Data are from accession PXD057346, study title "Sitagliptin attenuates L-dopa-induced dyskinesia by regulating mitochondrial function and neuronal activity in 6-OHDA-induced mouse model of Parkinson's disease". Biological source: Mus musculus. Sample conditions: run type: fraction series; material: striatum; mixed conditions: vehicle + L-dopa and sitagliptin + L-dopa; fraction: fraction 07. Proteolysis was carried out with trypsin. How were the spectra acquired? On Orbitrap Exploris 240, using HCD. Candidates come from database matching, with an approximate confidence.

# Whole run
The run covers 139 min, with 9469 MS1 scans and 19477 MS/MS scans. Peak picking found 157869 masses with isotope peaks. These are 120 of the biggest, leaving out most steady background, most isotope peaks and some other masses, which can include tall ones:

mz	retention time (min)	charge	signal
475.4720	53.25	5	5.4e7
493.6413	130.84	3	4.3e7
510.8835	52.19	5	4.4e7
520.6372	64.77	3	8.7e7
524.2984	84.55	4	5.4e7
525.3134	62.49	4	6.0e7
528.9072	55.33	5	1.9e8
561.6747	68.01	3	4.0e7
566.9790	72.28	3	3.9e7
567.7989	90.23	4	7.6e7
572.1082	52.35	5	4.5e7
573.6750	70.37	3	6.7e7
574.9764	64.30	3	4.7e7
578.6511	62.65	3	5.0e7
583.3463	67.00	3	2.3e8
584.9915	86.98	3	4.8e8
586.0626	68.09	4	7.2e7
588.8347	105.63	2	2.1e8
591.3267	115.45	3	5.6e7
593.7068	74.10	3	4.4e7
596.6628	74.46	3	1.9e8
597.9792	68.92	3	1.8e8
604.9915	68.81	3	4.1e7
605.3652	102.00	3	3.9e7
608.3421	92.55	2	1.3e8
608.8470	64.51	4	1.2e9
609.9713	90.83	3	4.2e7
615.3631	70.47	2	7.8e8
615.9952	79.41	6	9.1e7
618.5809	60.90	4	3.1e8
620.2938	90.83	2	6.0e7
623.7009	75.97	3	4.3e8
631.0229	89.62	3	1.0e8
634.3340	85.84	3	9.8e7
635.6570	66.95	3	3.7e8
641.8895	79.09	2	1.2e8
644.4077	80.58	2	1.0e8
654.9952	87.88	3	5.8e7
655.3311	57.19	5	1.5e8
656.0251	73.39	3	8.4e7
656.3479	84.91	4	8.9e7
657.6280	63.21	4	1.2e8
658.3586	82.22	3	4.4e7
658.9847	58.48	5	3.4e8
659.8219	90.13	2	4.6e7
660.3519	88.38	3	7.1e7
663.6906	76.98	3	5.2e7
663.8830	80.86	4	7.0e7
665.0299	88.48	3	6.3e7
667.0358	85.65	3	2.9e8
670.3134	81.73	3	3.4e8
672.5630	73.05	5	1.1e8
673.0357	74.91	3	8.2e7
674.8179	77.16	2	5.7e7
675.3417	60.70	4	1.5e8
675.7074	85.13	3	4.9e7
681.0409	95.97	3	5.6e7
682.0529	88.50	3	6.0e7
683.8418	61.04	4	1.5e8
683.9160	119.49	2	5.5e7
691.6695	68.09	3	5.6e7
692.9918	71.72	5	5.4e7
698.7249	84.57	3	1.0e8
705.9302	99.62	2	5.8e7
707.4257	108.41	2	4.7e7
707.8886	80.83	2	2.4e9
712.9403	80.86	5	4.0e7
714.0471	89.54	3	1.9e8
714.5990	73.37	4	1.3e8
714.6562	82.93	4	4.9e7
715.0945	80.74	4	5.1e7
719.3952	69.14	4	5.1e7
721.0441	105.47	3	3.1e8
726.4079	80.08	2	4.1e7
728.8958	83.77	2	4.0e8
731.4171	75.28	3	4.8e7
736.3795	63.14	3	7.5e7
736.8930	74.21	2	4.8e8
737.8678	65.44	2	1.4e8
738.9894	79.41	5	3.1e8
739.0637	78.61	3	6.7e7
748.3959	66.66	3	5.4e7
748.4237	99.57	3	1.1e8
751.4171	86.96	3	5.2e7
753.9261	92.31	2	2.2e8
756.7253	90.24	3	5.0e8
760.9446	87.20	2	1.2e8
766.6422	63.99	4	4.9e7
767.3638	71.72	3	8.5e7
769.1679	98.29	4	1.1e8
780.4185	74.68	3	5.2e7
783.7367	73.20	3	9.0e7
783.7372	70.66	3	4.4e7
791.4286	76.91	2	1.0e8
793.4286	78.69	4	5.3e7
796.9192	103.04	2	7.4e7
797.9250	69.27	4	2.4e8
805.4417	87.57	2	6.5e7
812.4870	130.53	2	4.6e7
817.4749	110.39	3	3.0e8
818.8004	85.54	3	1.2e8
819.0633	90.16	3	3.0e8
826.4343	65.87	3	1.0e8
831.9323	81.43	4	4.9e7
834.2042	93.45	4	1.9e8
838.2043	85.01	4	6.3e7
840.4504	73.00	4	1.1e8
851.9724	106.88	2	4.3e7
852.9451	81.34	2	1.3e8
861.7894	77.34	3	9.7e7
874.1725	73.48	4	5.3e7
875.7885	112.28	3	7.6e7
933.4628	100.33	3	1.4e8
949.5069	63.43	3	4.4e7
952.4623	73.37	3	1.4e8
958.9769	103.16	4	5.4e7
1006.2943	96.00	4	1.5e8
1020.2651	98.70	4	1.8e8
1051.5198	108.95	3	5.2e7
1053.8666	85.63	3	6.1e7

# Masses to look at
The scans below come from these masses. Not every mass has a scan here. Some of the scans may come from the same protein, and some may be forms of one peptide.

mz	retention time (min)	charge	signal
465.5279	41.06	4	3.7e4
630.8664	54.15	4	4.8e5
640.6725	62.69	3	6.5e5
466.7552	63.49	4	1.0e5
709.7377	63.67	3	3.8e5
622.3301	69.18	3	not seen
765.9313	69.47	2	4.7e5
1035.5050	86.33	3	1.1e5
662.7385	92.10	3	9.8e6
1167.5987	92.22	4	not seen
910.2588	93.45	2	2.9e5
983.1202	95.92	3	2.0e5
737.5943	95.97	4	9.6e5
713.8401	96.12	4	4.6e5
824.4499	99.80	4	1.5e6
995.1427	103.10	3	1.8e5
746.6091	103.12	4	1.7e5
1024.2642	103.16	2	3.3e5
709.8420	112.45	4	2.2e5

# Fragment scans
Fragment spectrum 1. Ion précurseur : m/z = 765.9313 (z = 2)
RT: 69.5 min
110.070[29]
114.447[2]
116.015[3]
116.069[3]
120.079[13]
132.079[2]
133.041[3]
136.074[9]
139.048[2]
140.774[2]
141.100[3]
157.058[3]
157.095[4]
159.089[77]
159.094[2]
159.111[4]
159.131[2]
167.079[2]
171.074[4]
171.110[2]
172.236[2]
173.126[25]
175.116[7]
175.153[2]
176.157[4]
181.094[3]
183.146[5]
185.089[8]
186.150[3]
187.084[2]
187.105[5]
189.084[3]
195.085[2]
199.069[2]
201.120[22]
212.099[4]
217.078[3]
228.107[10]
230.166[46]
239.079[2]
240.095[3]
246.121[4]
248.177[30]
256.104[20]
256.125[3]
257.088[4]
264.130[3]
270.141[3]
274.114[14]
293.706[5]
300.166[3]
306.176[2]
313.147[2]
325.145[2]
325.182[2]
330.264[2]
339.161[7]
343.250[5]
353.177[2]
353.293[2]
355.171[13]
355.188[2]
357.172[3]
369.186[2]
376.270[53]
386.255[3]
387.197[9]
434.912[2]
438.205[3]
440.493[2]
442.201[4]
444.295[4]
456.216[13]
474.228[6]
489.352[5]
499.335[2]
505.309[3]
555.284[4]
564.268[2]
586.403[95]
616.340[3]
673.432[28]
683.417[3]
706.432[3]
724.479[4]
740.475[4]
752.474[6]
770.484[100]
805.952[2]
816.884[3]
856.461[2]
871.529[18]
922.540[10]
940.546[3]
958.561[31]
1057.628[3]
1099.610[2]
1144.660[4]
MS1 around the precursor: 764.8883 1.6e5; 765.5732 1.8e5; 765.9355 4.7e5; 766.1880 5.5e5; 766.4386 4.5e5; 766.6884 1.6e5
Annotated peaks: int PS-CO (157.095), imm W (159.089), int SV-CO (159.111), int PS-H2O (167.079), int ST-H2O (171.074), a2 (173.126), int PS (185.089), int SV (187.105), int ST (189.084), b2 (201.120), tag ion (230.166), int WS-CO (246.121), int WS-H2O (256.104), int WS (274.114), int IW (300.166), b3-H2O (369.186), y1 (376.270), b3 (387.197), b4-H2O (456.216), b4 (474.228), y2 (489.352), b5-H2O (555.284), y3 (586.403), y4 (673.432), y5-H2O (752.474), y5 (770.484), y6 (871.529), y7-H2O (940.546), y7 (958.561), y8 (1057.628), y9 (1144.660)
Top hit: SIWSVSTPSPIK[+229.1629] (secure)
From: 480-kDa ankyrinG (Ank3, W6PPR4)

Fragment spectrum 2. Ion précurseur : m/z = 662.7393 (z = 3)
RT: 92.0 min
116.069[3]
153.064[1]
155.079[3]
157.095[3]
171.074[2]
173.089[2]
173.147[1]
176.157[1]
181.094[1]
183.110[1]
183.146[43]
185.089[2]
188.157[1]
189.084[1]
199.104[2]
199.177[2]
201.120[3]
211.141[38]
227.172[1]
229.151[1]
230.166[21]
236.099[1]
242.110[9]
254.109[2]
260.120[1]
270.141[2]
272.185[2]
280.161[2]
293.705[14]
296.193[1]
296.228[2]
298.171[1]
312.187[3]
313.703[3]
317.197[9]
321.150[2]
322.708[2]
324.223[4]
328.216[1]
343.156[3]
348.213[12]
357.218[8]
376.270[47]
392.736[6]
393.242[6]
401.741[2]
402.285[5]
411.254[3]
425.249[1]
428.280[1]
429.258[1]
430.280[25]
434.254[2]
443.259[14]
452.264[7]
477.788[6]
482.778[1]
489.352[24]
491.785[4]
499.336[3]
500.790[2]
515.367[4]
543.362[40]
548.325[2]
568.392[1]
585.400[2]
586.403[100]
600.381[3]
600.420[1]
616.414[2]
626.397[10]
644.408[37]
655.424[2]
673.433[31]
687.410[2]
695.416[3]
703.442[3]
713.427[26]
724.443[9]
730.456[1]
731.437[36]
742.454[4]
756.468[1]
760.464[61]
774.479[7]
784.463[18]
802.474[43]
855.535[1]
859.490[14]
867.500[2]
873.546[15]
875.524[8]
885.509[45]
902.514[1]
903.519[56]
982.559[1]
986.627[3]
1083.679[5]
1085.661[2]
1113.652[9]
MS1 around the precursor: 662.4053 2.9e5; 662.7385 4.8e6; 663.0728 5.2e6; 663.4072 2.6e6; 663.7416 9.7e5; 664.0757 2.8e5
Annotated peaks: int AT-H2O (155.079), int SP-CO (157.095), int TS-H2O (171.074), int AT (173.089), int TP-H2O (181.094), int IS-H2O (183.110), int PL-CO (183.146), int SP (185.089), int TS (189.084), int TP (199.104), int II-CO (199.177), int IS (201.120), int PL (211.141), int II (227.172), tag ion (230.166), int TSA-H2O (242.110), int TSA (260.120), int ATP (270.141), int SPL-H2O (280.161), y3²⁺ (293.705), int SPL (298.171), int TPL (312.187), b1 (317.197), int PLI (324.223), y4-H2O²⁺ (328.216), y1 (376.270), a2 (402.285), int PLIS (411.254), b2 (430.280), y2 (489.352), a3 (515.367), b3 (543.362), y3-H2O (568.392), y3 (586.403), a4 (616.414), b4-H2O (626.397), b4 (644.408), y4-H2O (655.424), y4 (673.433), a5 (703.442), b5-H2O (713.427), b5 (731.437), y5-H2O (742.454), y5 (760.464), a6 (774.479), b6-H2O (784.463), b6 (802.474), y6-H2O (855.535), y6 (873.546), a7 (875.524), b7-H2O (885.509), b7 (903.519), b8-H2O (982.559), y7 (986.627), y8 (1083.679), a9 (1085.661), b9 (1113.652)
Top hit: [+229.1629]-SIITSATPLISSPLK[+229.1629] (secure)
From: 480-kDa ankyrinG (Ank3, W6PPR4)

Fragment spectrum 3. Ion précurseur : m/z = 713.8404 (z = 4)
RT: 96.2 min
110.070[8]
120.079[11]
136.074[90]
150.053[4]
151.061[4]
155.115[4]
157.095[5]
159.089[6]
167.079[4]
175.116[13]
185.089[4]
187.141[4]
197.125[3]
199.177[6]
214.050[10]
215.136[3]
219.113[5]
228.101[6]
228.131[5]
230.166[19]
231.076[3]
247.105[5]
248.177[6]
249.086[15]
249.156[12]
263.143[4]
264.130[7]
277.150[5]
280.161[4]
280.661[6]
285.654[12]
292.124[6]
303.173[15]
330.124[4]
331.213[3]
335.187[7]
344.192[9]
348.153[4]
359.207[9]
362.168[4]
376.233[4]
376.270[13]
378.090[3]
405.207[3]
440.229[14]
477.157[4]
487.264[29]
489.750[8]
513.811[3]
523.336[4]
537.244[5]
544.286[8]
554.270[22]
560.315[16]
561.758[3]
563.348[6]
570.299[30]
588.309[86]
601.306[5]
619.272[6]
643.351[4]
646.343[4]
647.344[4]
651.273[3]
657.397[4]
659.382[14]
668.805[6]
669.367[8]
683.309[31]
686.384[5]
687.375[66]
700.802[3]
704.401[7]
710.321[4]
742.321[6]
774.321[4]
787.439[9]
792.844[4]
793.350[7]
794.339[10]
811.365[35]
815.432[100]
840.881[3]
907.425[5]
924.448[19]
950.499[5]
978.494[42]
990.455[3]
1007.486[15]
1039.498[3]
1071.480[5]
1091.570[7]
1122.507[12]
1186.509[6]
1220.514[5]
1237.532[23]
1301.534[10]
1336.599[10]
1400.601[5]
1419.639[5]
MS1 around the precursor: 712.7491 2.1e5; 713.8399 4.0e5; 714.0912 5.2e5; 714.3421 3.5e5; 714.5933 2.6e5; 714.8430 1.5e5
Annotated peaks: imm H (110.070), imm Y (136.074), y1 (175.116), int LT-CO (187.141), int LT-H2O (197.125), int LT (215.136), int M[+15.9949]V-CO (219.113), int VQ (228.131), tag ion (230.166), int TM[+15.9949]-H2O (231.076), int M[+15.9949]V (247.105), int TM[+15.9949] (249.086), int YI-CO (249.156), int QY-CO (264.130), int YI (277.150), int QY (292.124), y2 (303.173), int VDD (330.124), a1 (331.213), int TM[+15.9949]V (348.153), b1 (359.207), int LTM[+15.9949] (362.168), int DDM[+15.9949] (378.090), int QYI (405.207), y3 (440.229), int M[+15.9949]VDD (477.157), b2 (487.264), y4-NH3 (537.244), y4 (554.270), a3 (560.315), b3-H2O (570.299), b3 (588.309), y10-CH4SO²⁺ (619.272), y10²⁺ (651.273), a4 (659.382), y11-CH4SO²⁺ (668.805), b4-H2O (669.367), y5 (683.309), b4 (687.375), y11²⁺ (700.802), y12-CH4SO²⁺ (742.321), y12²⁺ (774.321), a5 (787.439), y6-H2O (793.350), y6-NH3 (794.339), y6 (811.365), b5 (815.432), y7-NH3 (907.425), y7 (924.448), a6 (950.499), b6 (978.494), y8-CH4SO (1007.486), y8 (1071.480), b7 (1091.570), y9-CH4SO (1122.507), y9 (1186.509), y10-CH4SO (1237.532), y10 (1301.534), y11-CH4SO (1336.599), y11 (1400.601)
Top hit: [+229.1629]-EQTVQYILTM[+15.9949]VDDM[+15.9949]LQENHQR (secure)
From: V-type proton ATPase subunit H (Atp6v1h, Q8BVE3)

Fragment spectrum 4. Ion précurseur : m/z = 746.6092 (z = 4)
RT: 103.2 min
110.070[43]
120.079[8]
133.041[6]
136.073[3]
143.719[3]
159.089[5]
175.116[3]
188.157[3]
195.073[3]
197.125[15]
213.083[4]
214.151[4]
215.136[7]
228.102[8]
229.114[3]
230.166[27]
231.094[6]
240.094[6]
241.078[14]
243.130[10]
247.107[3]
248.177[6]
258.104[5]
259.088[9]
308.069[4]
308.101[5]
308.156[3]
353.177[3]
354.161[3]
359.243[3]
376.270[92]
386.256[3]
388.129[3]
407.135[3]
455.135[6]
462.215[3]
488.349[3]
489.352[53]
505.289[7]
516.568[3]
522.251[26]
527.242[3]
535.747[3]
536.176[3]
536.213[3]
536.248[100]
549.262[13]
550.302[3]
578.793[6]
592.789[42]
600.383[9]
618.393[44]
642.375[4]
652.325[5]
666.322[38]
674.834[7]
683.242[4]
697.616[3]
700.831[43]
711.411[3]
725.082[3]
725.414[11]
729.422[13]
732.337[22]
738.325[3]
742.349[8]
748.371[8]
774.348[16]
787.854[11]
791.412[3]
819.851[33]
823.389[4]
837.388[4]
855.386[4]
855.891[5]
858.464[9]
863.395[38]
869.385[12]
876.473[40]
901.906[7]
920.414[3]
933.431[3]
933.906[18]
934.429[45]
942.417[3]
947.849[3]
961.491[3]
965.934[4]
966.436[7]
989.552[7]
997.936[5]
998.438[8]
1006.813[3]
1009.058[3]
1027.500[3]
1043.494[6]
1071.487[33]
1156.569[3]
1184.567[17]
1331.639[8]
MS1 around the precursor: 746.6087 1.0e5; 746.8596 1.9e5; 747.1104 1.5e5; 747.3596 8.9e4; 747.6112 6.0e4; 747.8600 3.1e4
Annotated peaks: imm H (110.070), imm F (120.079), imm C(cam) (133.041), int IE-CO (215.136), int VE (229.114), tag ion (230.166), int EE-CO (231.094), int EQ-H2O (240.094), int EE-H2O (241.078), int IE (243.130), int M[+15.9949]V (247.107), int EQ (258.104), int EE (259.088), int C[+57.0215]M[+15.9949] (308.069), int FC[+57.0215] (308.101), y1-NH3 (359.243), y1 (376.270), int EEE (388.129), int C[+57.0215]M[+15.9949]V (407.135), int FC[+57.0215]M[+15.9949] (455.135), y2 (489.352), b2 (505.289), b7-H2O²⁺ (527.242), int C[+57.0215]M[+15.9949]VE (536.176), b7²⁺ (536.248), y7-H2O²⁺ (550.302), b8²⁺ (592.789), y3-H2O (600.383), y3 (618.393), b9²⁺ (666.322), y4-H2O (729.422), precursor-NH3⁴⁺ (742.349), b4 (748.371), b11²⁺ (819.851), y5-H2O (858.464), b5 (863.395), b12²⁺ (869.385), y5 (876.473), b13²⁺ (933.906), b6 (934.429), y6 (989.552), b14²⁺ (997.936), b14²⁺ M+1 (998.438), a7 (1043.494), b7 (1071.487), a8 (1156.569), b8 (1184.567), b9 (1331.639)
Top hit: [+229.1629]-FQQDDAHIFC[+57.0215]M[+15.9949]VEQIEEEIK[+229.1629] (secure)
From: Threonine--tRNA ligase 2, cytoplasmic (Tars3, Q8BLY2)

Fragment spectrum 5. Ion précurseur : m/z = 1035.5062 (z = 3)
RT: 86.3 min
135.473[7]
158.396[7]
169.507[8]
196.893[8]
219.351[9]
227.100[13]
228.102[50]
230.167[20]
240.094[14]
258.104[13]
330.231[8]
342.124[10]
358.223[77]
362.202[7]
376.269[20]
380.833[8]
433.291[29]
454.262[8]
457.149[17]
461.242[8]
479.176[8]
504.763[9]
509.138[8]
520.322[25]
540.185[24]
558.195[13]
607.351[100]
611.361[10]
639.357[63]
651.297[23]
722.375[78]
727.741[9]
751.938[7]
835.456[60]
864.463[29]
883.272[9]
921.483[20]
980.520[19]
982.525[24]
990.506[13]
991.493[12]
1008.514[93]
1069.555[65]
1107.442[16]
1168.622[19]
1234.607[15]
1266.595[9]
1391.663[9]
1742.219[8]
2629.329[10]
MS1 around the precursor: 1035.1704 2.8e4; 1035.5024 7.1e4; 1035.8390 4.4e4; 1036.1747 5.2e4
Annotated peaks: int PE (227.100), tag ion (230.167), int EQ-H2O (240.094), int EQ (258.104), a1 (330.231), int PED (342.124), b1 (358.223), y1 (376.269), y2 (433.291), int PEDD (457.149), y3 (520.322), int PEDDT (558.195), y4 (607.351), a4 (611.361), b4 (639.357), y5 (722.375), y6 (835.456), b6 (864.463), b7 (921.483), a8 (980.520), y7 (982.525), b8-H2O (990.506), b8-NH3 (991.493), b8 (1008.514), y8 (1069.555), y9 (1168.622), b10 (1234.607)
Top hit: [+229.1629]-QPPSPQGSPEDDTLEQVSFLDSSGK[+229.1629] selected as M+1 (secure)
From: 480-kDa ankyrinG (Ank3, W6PPR4)

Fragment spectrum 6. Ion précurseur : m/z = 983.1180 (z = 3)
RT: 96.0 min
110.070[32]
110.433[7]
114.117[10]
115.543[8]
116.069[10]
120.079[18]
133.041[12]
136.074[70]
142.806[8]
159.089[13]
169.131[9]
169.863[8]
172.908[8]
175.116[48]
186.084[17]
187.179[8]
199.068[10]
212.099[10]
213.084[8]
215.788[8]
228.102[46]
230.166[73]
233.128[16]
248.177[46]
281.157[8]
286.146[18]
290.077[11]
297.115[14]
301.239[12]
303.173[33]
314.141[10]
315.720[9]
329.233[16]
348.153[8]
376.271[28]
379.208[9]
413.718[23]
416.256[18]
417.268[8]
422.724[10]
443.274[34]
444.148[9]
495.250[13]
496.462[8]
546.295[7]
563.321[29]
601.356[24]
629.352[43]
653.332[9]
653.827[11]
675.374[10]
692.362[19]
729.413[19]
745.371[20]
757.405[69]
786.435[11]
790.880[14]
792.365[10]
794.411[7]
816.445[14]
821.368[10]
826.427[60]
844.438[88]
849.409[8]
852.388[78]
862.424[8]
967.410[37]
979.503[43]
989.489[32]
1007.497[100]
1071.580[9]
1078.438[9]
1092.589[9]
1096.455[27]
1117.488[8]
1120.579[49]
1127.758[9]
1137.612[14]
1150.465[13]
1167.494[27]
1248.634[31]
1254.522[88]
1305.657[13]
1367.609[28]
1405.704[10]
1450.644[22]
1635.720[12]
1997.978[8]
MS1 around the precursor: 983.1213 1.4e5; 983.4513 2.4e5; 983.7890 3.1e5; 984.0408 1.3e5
Annotated peaks: imm F (120.079), imm C(cam) (133.041), imm Y (136.074), imm W (159.089), y1 (175.116), int QG (186.084), tag ion (230.166), y2-NH3 (286.146), int C[+57.0215]E (290.077), a1 (301.239), y2 (303.173), int QGQ (314.141), b1 (329.233), int M[+15.9949]IS (348.153), y3 (416.256), b2 (443.274), y4-NH3 (546.295), y4 (563.321), a3 (601.356), b3 (629.352), y5 (692.362), a4 (729.413), b4 (757.405), a5 (816.445), b5-H2O (826.427), b5 (844.438), y6 (852.388), y7 (967.410), a6 (979.503), b6-H2O (989.489), b6 (1007.497), y8-H2O (1078.438), a7 (1092.589), y8 (1096.455), b7 (1120.579), y9-NH3 (1150.465), y9 (1167.494), b8 (1248.634), y10 (1254.522), b9 (1305.657), y11 (1367.609), y12-CH4SO (1450.644), y14-CH4SO (1635.720)
Top hit: [+229.1629]-VNWQSYLQGQM[+15.9949]ISAEDC[+57.0215]EFIQR (secure)
From: V-type proton ATPase subunit H (Atp6v1h, Q8BVE3)

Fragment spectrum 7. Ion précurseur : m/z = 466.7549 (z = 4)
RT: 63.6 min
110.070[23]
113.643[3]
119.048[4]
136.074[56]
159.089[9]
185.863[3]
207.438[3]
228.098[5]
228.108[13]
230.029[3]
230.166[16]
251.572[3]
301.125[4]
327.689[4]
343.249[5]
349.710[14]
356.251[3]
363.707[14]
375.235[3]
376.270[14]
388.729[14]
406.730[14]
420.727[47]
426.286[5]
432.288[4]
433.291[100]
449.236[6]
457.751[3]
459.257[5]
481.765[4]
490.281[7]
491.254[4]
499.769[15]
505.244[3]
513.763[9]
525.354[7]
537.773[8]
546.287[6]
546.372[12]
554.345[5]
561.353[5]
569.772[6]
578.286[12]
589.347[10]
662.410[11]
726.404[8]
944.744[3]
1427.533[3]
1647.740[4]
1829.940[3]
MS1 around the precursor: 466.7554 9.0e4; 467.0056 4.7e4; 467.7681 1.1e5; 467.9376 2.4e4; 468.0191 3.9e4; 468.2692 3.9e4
Annotated peaks: imm H (110.070), imm Y (136.074), imm W (159.089), tag ion (230.166), int NW (301.125), b1 (343.249), b4²⁺ (363.707), y1 (376.270), b5²⁺ (420.727), b2-CH4SO (426.286), y2 (433.291), b2 (490.281), b6²⁺ (513.763), b3-CH4SO (525.354), y3 (546.372), a3 (561.353), b7-NH3²⁺ (569.772), b7²⁺ (578.286), b3 (589.347), b4-CH4SO (662.410), b4 (726.404)
Top hit: [+229.1629]-LM[+15.9949]VHNWEYLGK[+229.1629] (secure)
From: V-type proton ATPase subunit H (Atp6v1h, Q8BVE3)

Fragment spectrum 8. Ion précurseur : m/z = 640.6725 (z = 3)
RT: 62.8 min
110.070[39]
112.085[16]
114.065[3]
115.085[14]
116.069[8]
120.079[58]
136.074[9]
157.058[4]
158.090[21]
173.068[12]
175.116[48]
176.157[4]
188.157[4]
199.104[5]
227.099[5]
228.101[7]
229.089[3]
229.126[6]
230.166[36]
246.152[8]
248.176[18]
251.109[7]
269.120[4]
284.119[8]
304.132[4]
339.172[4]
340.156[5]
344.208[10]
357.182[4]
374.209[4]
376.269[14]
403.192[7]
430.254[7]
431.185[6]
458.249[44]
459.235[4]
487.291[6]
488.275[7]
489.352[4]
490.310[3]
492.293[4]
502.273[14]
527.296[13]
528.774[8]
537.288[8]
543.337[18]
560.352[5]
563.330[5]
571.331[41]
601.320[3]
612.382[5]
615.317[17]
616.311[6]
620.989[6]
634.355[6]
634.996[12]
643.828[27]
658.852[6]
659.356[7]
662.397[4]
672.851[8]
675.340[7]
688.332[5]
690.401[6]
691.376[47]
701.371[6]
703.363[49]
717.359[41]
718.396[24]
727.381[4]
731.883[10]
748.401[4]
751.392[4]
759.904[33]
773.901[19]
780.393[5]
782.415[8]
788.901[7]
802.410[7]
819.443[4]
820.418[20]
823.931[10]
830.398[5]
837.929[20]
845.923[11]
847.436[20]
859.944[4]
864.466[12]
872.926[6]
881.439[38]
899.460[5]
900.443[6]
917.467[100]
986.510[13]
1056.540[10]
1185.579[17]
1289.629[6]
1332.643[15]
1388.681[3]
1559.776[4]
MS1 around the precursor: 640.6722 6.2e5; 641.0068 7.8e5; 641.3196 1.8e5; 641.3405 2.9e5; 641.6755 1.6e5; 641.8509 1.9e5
Annotated peaks: imm R-NH3 (112.085), imm F (120.079), y1-NH3 (158.090), y1 (175.116), int PE-CO (199.104), int PE (227.099), y2-NH3 (229.126), tag ion (230.166), y2 (246.152), int PEG (284.119), b1 (344.208), y3-NH3 (357.182), y3 (374.209), a2 (430.254), int PEGF (431.185), b2 (458.249), y8²⁺ (459.235), y4 (487.291), b6²⁺ (502.273), y9-NH3²⁺ (528.774), y9²⁺ (537.288), a3 (543.337), b3 (571.331), b8²⁺ (615.317), y5 (634.355), precursor-NH3³⁺ (634.996), b9²⁺ (643.828), y11²⁺ (675.340), a4 (690.401), y6 (691.376), b4-NH3 (701.371), b10²⁺ (717.359), b4 (718.396), y12²⁺ (731.883), b11²⁺ (773.901), y13-NH3²⁺ (780.393), y13²⁺ (788.901), y7-H2O (802.410), a5 (819.443), y7 (820.418), b12²⁺ (837.929), b5 (847.436), y8-H2O (899.460), y8-NH3 (900.443), y8 (917.467), b6-NH3 (986.510), y9-NH3 (1056.540), y10-NH3 (1185.579), y11-NH3 (1332.643), y13-NH3 (1559.776)
Top hit: [+229.1629]-NNLFERPEGFLQAR (secure)
From: DENN domain containing 4A (Dennd4a, E9Q8V6)

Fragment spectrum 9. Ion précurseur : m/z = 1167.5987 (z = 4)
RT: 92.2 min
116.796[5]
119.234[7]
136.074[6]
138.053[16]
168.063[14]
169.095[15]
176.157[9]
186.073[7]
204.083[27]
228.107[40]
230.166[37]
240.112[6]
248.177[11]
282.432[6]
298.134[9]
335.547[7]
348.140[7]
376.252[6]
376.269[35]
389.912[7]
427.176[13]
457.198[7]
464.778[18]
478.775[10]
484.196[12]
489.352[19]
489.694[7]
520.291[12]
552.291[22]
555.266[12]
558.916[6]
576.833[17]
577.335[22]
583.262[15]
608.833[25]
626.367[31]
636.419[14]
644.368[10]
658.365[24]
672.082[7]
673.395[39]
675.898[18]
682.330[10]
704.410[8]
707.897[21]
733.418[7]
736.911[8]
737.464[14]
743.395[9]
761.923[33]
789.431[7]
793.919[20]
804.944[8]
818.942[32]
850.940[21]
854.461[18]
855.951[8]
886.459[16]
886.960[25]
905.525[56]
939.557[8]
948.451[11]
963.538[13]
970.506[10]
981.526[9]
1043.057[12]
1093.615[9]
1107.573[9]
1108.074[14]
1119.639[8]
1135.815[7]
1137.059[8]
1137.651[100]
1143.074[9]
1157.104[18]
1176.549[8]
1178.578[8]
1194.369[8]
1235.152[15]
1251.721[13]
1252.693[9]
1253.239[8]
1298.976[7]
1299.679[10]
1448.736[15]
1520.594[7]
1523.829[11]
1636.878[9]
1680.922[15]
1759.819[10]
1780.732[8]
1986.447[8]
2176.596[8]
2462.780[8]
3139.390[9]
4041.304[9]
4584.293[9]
Annotated peaks: tag ion (230.166), int PAE (298.134), y1 (376.269), int PAEE (427.176), b6²⁺ (478.775), int PAEEG (484.196), y2 (489.352), b7²⁺ (552.291), int PAEEGV (583.262), b8²⁺ (608.833), y3 (636.419), b9²⁺ (658.365), int N[+0.9840]SK[+229.1629]L (673.395), b10²⁺ (707.897), y4 (737.464), b4-NH3 (743.395), b12²⁺ (793.919), b13²⁺ (850.940), b14²⁺ (886.459), b14²⁺ M+1 (886.960), y12²⁺ (905.525), y6 (939.557), b16²⁺ (970.506), y14²⁺ (1043.057), y15²⁺ (1107.573), y15²⁺ M+1 (1108.074), y8-H2O (1119.639), y8 (1137.651), y16²⁺ (1157.104), y18²⁺ (1235.152), b9-CH4SO (1251.721), y9 (1252.693), y19²⁺ (1299.679), b13-CH4SO (1636.878)
Top hit: [+229.1629]-TLRC[+57.0215]PVM[+15.9949]LVVGDNAPAEEGVVEC[+57.0215]N[+0.9840]SK[+229.1629]LDPTTTTFLK[+229.1629] selected as M+1 (probable)
From: Protein NDRG4 (Ndrg4, Q8BTG7)

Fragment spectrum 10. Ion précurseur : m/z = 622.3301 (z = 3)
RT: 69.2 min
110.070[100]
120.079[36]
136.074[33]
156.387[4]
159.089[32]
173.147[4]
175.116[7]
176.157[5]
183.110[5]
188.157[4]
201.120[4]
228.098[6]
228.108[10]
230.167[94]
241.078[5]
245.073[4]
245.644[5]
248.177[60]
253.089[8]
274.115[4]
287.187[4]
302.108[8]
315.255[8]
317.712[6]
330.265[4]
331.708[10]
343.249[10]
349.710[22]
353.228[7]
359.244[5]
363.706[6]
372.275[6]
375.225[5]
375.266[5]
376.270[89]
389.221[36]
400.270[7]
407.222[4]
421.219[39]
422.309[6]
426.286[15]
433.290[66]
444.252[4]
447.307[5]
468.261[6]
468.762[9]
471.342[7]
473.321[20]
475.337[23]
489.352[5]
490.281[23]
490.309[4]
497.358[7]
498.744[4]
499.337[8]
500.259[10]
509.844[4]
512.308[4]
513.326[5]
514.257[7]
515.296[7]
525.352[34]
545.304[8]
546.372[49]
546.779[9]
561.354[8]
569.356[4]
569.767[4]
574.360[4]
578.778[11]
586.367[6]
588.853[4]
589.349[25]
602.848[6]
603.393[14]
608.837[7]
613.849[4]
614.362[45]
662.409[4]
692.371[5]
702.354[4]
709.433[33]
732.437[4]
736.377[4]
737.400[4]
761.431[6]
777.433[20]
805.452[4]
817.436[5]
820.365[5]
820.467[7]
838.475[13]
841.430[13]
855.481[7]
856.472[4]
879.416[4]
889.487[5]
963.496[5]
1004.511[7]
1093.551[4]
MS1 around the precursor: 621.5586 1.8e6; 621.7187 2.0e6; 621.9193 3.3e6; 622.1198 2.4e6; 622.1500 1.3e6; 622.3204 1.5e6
Against scan 7, this peptide measures about 0.98 Da heavier. Recurring here: scan 7's b1, b2, b3, b4²⁺, y1, y2 and y3. Moved by the same mass, divided by the ion's charge: scan 7's b5²⁺ to 421.219, b6²⁺ to 514.257, b7²⁺ to 578.778.
Annotated peaks: imm H (110.070), imm Y (136.074), imm W (159.089), tag ion (230.167), int HN[+0.9840] (253.089), int N[+0.9840]W-CO (274.115), int N[+0.9840]W (302.108), a1 (315.255), b1 (343.249), y1-NH3 (359.244), b4²⁺ (363.706), y1 (376.270), b5²⁺ (421.219), b2-CH4SO (426.286), y2 (433.290), b2 (490.281), b6²⁺ (514.257), b3-CH4SO (525.352), y3 (546.372), a3 (561.354), b7-H2O²⁺ (569.767), b7²⁺ (578.778), b3 (589.349), b4-CH4SO (662.409), y4 (709.433), b5-CH4SO (777.433), y5-H2O (820.467), y5 (838.475), b5 (841.430)
Top hit: [+229.1629]-LM[+15.9949]VHN[+0.9840]WEYLGK[+229.1629] (secure)
From: V-type proton ATPase subunit H (Atp6v1h, Q8BVE3)

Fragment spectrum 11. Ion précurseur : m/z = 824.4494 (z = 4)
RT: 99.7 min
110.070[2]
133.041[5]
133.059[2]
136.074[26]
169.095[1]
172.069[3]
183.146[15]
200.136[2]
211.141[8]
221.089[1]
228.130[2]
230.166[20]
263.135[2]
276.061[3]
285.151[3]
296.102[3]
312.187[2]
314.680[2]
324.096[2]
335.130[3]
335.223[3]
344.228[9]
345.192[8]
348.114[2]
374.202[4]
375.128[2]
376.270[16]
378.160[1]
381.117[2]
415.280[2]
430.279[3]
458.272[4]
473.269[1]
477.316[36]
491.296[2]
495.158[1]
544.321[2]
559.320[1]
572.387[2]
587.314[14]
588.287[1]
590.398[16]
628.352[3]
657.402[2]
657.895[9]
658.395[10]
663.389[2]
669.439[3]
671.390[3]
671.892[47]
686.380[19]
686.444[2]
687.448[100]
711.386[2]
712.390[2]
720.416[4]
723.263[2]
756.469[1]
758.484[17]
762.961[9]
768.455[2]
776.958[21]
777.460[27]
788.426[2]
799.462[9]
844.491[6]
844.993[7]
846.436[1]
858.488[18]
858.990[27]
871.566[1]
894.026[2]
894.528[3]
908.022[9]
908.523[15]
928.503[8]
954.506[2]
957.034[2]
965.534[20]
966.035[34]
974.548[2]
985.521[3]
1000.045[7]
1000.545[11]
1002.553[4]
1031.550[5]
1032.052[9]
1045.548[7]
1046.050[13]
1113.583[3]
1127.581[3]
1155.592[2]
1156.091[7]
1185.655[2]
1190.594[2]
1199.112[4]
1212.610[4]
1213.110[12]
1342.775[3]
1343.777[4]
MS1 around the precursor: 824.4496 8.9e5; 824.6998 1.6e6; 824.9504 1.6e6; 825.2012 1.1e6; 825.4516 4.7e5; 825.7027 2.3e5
Annotated peaks: imm C(cam) (133.041), imm Y (136.074), int AP (169.095), int GN (172.069), int PI-CO (183.146), int NL-CO (200.136), int PI (211.141), int YG (221.089), int NL (228.130), tag ion (230.166), int YV (263.135), int DC[+57.0215] (276.061), int GNL (285.151), int C[+57.0215]Y-CO (296.102), int PLT (312.187), int C[+57.0215]Y (324.096), int YGN (335.130), y4-H2O²⁺ (335.223), y4²⁺ (344.228), b1 (345.192), int PIY (374.202), int VDC[+57.0215] (375.128), y1 (376.270), int YVD (378.160), int C[+57.0215]YG (381.117), int GK[+229.1629] (415.280), a2 (430.279), b2 (458.272), int PIYV (473.269), y2 (477.316), int C[+57.0215]YGN (495.158), int EGK[+229.1629] (544.321), a3 (559.320), y3-H2O (572.387), b3 (587.314), y3 (590.398), int LEGK[+229.1629] (657.402), y4-H2O (669.439), b8²⁺ (671.892), b4 (686.380), y4 (687.448), b9²⁺ (720.416), y5 (758.484), b10²⁺ (776.958), b10²⁺ M+1 (777.460), b5 (799.462), b11²⁺ (858.488), b11²⁺ M+1 (858.990), y6 (871.566), b12²⁺ (908.022), b12²⁺ M+1 (908.523), b6 (928.503), b13²⁺ (965.534), b13²⁺ M+1 (966.035), b7 (985.521), b14²⁺ (1045.548), b14²⁺ M+1 (1046.050), b16²⁺ (1155.592), b17²⁺ (1212.610), b17²⁺ M+1 (1213.110), b8 (1342.775), b8 M+1 (1343.777)
Top hit: [+229.1629]-DIEVLEGK[+229.1629]PIYVDC[+57.0215]YGNLAPLTK[+229.1629] (secure)
From: 480-kDa ankyrinG (Ank3, W6PPR4)

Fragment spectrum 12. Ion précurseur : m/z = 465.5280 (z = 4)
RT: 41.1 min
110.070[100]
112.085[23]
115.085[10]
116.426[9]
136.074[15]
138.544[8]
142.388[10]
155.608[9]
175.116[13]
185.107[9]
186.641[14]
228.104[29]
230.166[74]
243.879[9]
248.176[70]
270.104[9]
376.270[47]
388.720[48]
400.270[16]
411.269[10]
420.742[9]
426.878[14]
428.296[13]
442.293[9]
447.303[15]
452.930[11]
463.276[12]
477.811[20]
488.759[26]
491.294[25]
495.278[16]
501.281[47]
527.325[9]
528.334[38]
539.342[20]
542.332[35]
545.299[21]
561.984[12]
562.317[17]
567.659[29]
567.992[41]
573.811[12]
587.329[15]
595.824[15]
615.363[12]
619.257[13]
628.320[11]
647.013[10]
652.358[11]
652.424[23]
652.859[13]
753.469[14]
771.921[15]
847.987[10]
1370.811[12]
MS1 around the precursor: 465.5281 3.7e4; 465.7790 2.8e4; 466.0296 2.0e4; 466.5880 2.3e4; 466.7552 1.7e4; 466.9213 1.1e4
Annotated peaks: imm R-NH3 (112.085), tag ion (230.166), y1 (376.270), y4²⁺ (388.720), b2 (400.270), b6²⁺ (442.293), b7²⁺ (477.811), y6²⁺ (488.759), y2 (491.294), b11³⁺ (495.278), b3-NH3 (539.342), b8²⁺ (542.332), y7²⁺ (545.299), y8²⁺ (595.824), y9²⁺ (652.358), b4-NH3 (652.424), y9²⁺ M+1 (652.859), b5-NH3 (753.469)
Top hit: [+229.1629]-GIRLTIAEERDK[+229.1629] (secure)
From: Small ribosomal subunit protein eS4 (Rps4x, P62702)

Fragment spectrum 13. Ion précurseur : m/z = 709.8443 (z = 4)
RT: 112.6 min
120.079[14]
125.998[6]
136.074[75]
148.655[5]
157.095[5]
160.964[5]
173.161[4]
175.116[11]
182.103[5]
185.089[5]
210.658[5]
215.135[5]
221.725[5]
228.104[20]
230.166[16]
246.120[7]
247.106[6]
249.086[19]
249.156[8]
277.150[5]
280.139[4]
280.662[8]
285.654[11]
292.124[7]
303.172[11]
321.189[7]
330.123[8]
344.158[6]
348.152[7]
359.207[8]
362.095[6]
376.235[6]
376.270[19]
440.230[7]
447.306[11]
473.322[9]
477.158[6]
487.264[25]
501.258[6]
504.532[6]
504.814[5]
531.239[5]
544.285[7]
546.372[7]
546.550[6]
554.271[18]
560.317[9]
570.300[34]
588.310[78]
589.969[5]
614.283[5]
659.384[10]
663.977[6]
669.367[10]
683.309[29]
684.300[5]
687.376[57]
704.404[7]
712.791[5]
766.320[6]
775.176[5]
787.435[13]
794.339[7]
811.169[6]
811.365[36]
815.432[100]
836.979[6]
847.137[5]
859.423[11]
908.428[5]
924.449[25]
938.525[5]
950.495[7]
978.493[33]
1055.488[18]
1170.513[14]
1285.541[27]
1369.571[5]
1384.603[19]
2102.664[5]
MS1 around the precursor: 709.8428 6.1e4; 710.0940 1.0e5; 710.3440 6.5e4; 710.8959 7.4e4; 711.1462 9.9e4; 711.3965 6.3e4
Against scan 3, the neutral mass is about 15.98 Da lighter. The peaks in common include that scan's b6, y1, y2, y3, y4, y5, y6 and y7. Shifted by that mass, divided by the ion's charge: that scan's y8 to 1055.488, y9 to 1170.513, y10 to 1285.541, y11 to 1384.603, y12²⁺ to 766.320.
Annotated peaks: imm Y (136.074), y1 (175.116), int LT (215.135), tag ion (230.166), int M[+15.9949]V (247.106), int TM[+15.9949] (249.086), int YI-CO (249.156), int YI (277.150), int QY (292.124), y2 (303.172), int VDD (330.123), int TM[+15.9949]V (348.152), b1 (359.207), int DDM (362.095), y3 (440.230), int M[+15.9949]VDD (477.158), b2 (487.264), y4 (554.271), a3 (560.317), b3-H2O (570.300), b3 (588.310), a4 (659.384), b4-H2O (669.367), y5 (683.309), y11-NH3²⁺ (684.300), b4 (687.376), y12²⁺ (766.320), a5 (787.435), y6-NH3 (794.339), y6 (811.365), b5 (815.432), y7 (924.449), a6 (950.495), b6 (978.493), y8 (1055.488), y9 (1170.513), y10 (1285.541), y11 (1384.603)
Top hit: [+229.1629]-EQTVQYILTM[+15.9949]VDDMLQENHQR (secure)
From: V-type proton ATPase subunit H (Atp6v1h, Q8BVE3)

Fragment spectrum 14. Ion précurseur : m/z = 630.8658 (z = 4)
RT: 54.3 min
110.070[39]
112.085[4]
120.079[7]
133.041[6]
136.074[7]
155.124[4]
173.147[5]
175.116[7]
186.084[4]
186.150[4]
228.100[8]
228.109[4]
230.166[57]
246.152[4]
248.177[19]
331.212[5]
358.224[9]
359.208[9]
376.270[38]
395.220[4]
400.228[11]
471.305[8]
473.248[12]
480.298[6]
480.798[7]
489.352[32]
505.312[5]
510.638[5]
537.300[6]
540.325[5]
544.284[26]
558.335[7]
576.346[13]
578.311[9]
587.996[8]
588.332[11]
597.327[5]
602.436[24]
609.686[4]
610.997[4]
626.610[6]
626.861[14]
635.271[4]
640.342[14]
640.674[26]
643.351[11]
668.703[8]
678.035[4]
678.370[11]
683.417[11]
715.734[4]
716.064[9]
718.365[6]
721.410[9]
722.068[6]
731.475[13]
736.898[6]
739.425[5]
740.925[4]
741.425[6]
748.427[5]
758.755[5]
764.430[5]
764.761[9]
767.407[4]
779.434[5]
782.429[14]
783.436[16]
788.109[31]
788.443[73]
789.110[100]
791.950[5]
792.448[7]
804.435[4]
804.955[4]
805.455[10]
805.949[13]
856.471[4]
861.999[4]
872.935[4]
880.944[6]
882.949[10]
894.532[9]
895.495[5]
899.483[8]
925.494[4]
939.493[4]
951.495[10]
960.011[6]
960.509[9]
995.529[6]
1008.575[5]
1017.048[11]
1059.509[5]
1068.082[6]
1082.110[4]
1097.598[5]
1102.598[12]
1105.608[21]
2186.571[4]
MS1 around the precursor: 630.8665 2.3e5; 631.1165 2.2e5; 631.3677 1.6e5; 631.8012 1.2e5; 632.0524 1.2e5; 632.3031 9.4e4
Annotated peaks: imm R-NH3 (112.085), imm Y (136.074), tag ion (230.166), a1 (331.212), b1 (359.208), y1 (376.270), b5²⁺ (400.228), b2 (473.248), y2 (489.352), b3 (544.284), b8²⁺ (578.311), b11³⁺ (597.327), y3 (602.436), precursor-NH3⁴⁺ (626.610), precursor-NH3⁴⁺ M+1 (626.861), b12³⁺ (640.342), b12³⁺ M+1 (640.674), b4 (643.351), b13³⁺ (678.035), y7²⁺ (683.417), b14³⁺ (715.734), b14³⁺ M+1 (716.064), y14³⁺ (721.410), y4 (731.475), y8-NH3²⁺ (739.425), b9-NH3²⁺ (748.427), b5-NH3 (782.429), b10-H2O²⁺ (804.955), y5 (894.532), b11²⁺ (895.495), b12-NH3²⁺ (951.495), b12²⁺ (960.011), b12²⁺ M+1 (960.509), y6 (1008.575)
Top hit: [+229.1629]-ENAVRLNEK[+229.1629]NYELLK[+229.1629] (secure)
From: V-type proton ATPase subunit H (Atp6v1h, Q8BVE3)

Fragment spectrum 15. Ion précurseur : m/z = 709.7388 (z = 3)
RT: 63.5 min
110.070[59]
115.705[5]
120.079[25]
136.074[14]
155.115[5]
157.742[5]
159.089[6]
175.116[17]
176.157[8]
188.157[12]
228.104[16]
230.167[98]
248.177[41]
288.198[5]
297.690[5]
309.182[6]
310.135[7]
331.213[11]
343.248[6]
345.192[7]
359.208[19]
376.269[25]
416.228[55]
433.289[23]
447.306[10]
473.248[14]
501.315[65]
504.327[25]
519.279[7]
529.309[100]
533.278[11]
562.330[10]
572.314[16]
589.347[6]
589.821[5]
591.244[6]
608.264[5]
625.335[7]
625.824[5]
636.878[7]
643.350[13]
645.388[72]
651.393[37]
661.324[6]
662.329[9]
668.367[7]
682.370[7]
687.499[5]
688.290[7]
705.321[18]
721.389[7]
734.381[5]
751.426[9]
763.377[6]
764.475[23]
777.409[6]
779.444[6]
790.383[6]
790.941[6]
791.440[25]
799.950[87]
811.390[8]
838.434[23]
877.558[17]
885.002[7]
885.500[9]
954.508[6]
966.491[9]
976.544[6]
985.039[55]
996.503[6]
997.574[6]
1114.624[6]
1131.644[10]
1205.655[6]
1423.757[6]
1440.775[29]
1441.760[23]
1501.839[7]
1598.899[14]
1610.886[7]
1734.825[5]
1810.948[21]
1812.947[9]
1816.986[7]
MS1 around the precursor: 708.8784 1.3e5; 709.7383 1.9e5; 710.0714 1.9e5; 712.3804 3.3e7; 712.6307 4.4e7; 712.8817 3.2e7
Annotated peaks: imm F (120.079), tag ion (230.167), int PPD (310.135), a1 (331.213), b1 (359.208), y1 (376.269), b2 (416.228), y2 (433.289), a3 (501.315), y3 (504.327), b3 (529.309), b9²⁺ (625.824), y9-NH3²⁺ (636.878), y9²⁺ (645.388), y4 (651.393), b10²⁺ (682.370), y11²⁺ (751.426), y5 (764.475), y12-H2O²⁺ (790.941), y12-NH3²⁺ (791.440), y12²⁺ (799.950), b6 (838.434), y6 (877.558), y14²⁺ (885.002), y14²⁺ M+1 (885.500), b7 (966.491), y11 (1501.839), y12 (1598.899)
Top hit: [+229.1629]-EGIPPDQQRLIFAGK[+229.1629] (secure)
From: Ubiquitin-ribosomal protein eS31 fusion protein (Rps27a, P62983) (or a close relative)

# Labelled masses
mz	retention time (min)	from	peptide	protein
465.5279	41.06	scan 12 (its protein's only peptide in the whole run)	[+229.1629]-GIRLTIAEERDK[+229.1629]	Rps4x (rests on one peptide)
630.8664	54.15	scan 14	[+229.1629]-ENAVRLNEK[+229.1629]NYELLK[+229.1629]	Atp6v1h
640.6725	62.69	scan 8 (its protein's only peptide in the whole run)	[+229.1629]-NNLFERPEGFLQAR	Dennd4a (rests on one peptide)
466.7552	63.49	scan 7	[+229.1629]-LM[+15.9949]VHNWEYLGK[+229.1629]	Atp6v1h
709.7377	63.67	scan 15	[+229.1629]-EGIPPDQQRLIFAGK[+229.1629]	Rps27a (or a close relative)
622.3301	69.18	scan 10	[+229.1629]-LM[+15.9949]VHN[+0.9840]WEYLGK[+229.1629]	Atp6v1h
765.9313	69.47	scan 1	SIWSVSTPSPIK[+229.1629]	Ank3
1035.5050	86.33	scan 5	[+229.1629]-QPPSPQGSPEDDTLEQVSFLDSSGK[+229.1629] selected as M+1	Ank3
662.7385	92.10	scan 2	[+229.1629]-SIITSATPLISSPLK[+229.1629]	Ank3
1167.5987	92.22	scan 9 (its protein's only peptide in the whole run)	[+229.1629]-TLRC[+57.0215]PVM[+15.9949]LVVGDNAPAEEGVVEC[+57.0215]N[+0.9840]SK[+229.1629]LDPTTTTFLK[+229.1629] selected as M+1	Ndrg4 (rests on one peptide)
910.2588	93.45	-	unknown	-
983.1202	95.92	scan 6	[+229.1629]-VNWQSYLQGQM[+15.9949]ISAEDC[+57.0215]EFIQR	Atp6v1h
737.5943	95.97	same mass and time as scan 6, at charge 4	[+229.1629]-VNWQSYLQGQM[+15.9949]ISAEDC[+57.0215]EFIQR	Atp6v1h
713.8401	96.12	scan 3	[+229.1629]-EQTVQYILTM[+15.9949]VDDM[+15.9949]LQENHQR	Atp6v1h
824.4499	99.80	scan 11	[+229.1629]-DIEVLEGK[+229.1629]PIYVDC[+57.0215]YGNLAPLTK[+229.1629]	Ank3
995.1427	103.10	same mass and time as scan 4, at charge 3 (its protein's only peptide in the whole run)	[+229.1629]-FQQDDAHIFC[+57.0215]M[+15.9949]VEQIEEEIK[+229.1629]	Tars3 (rests on one peptide)
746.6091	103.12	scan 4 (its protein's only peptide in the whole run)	[+229.1629]-FQQDDAHIFC[+57.0215]M[+15.9949]VEQIEEEIK[+229.1629]	Tars3 (rests on one peptide)
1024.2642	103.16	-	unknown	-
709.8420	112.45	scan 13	[+229.1629]-EQTVQYILTM[+15.9949]VDDMLQENHQR	Atp6v1h

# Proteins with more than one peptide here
- Scans 1, 2, 5 and 11: 4 peptides of 480-kDa ankyrinG (Ank3, W6PPR4). These scans cover residues 1356-1378, 1538-1549, 1661-1675 and 3120-3144 of its 4332 residues.
- Scans 3, 6, 7, 10, 13 and 14: 4 peptides of V-type proton ATPase subunit H (Atp6v1h, Q8BVE3). These scans cover residues 31-52, 87-107, 378-392 and 459-469 of its 483 residues.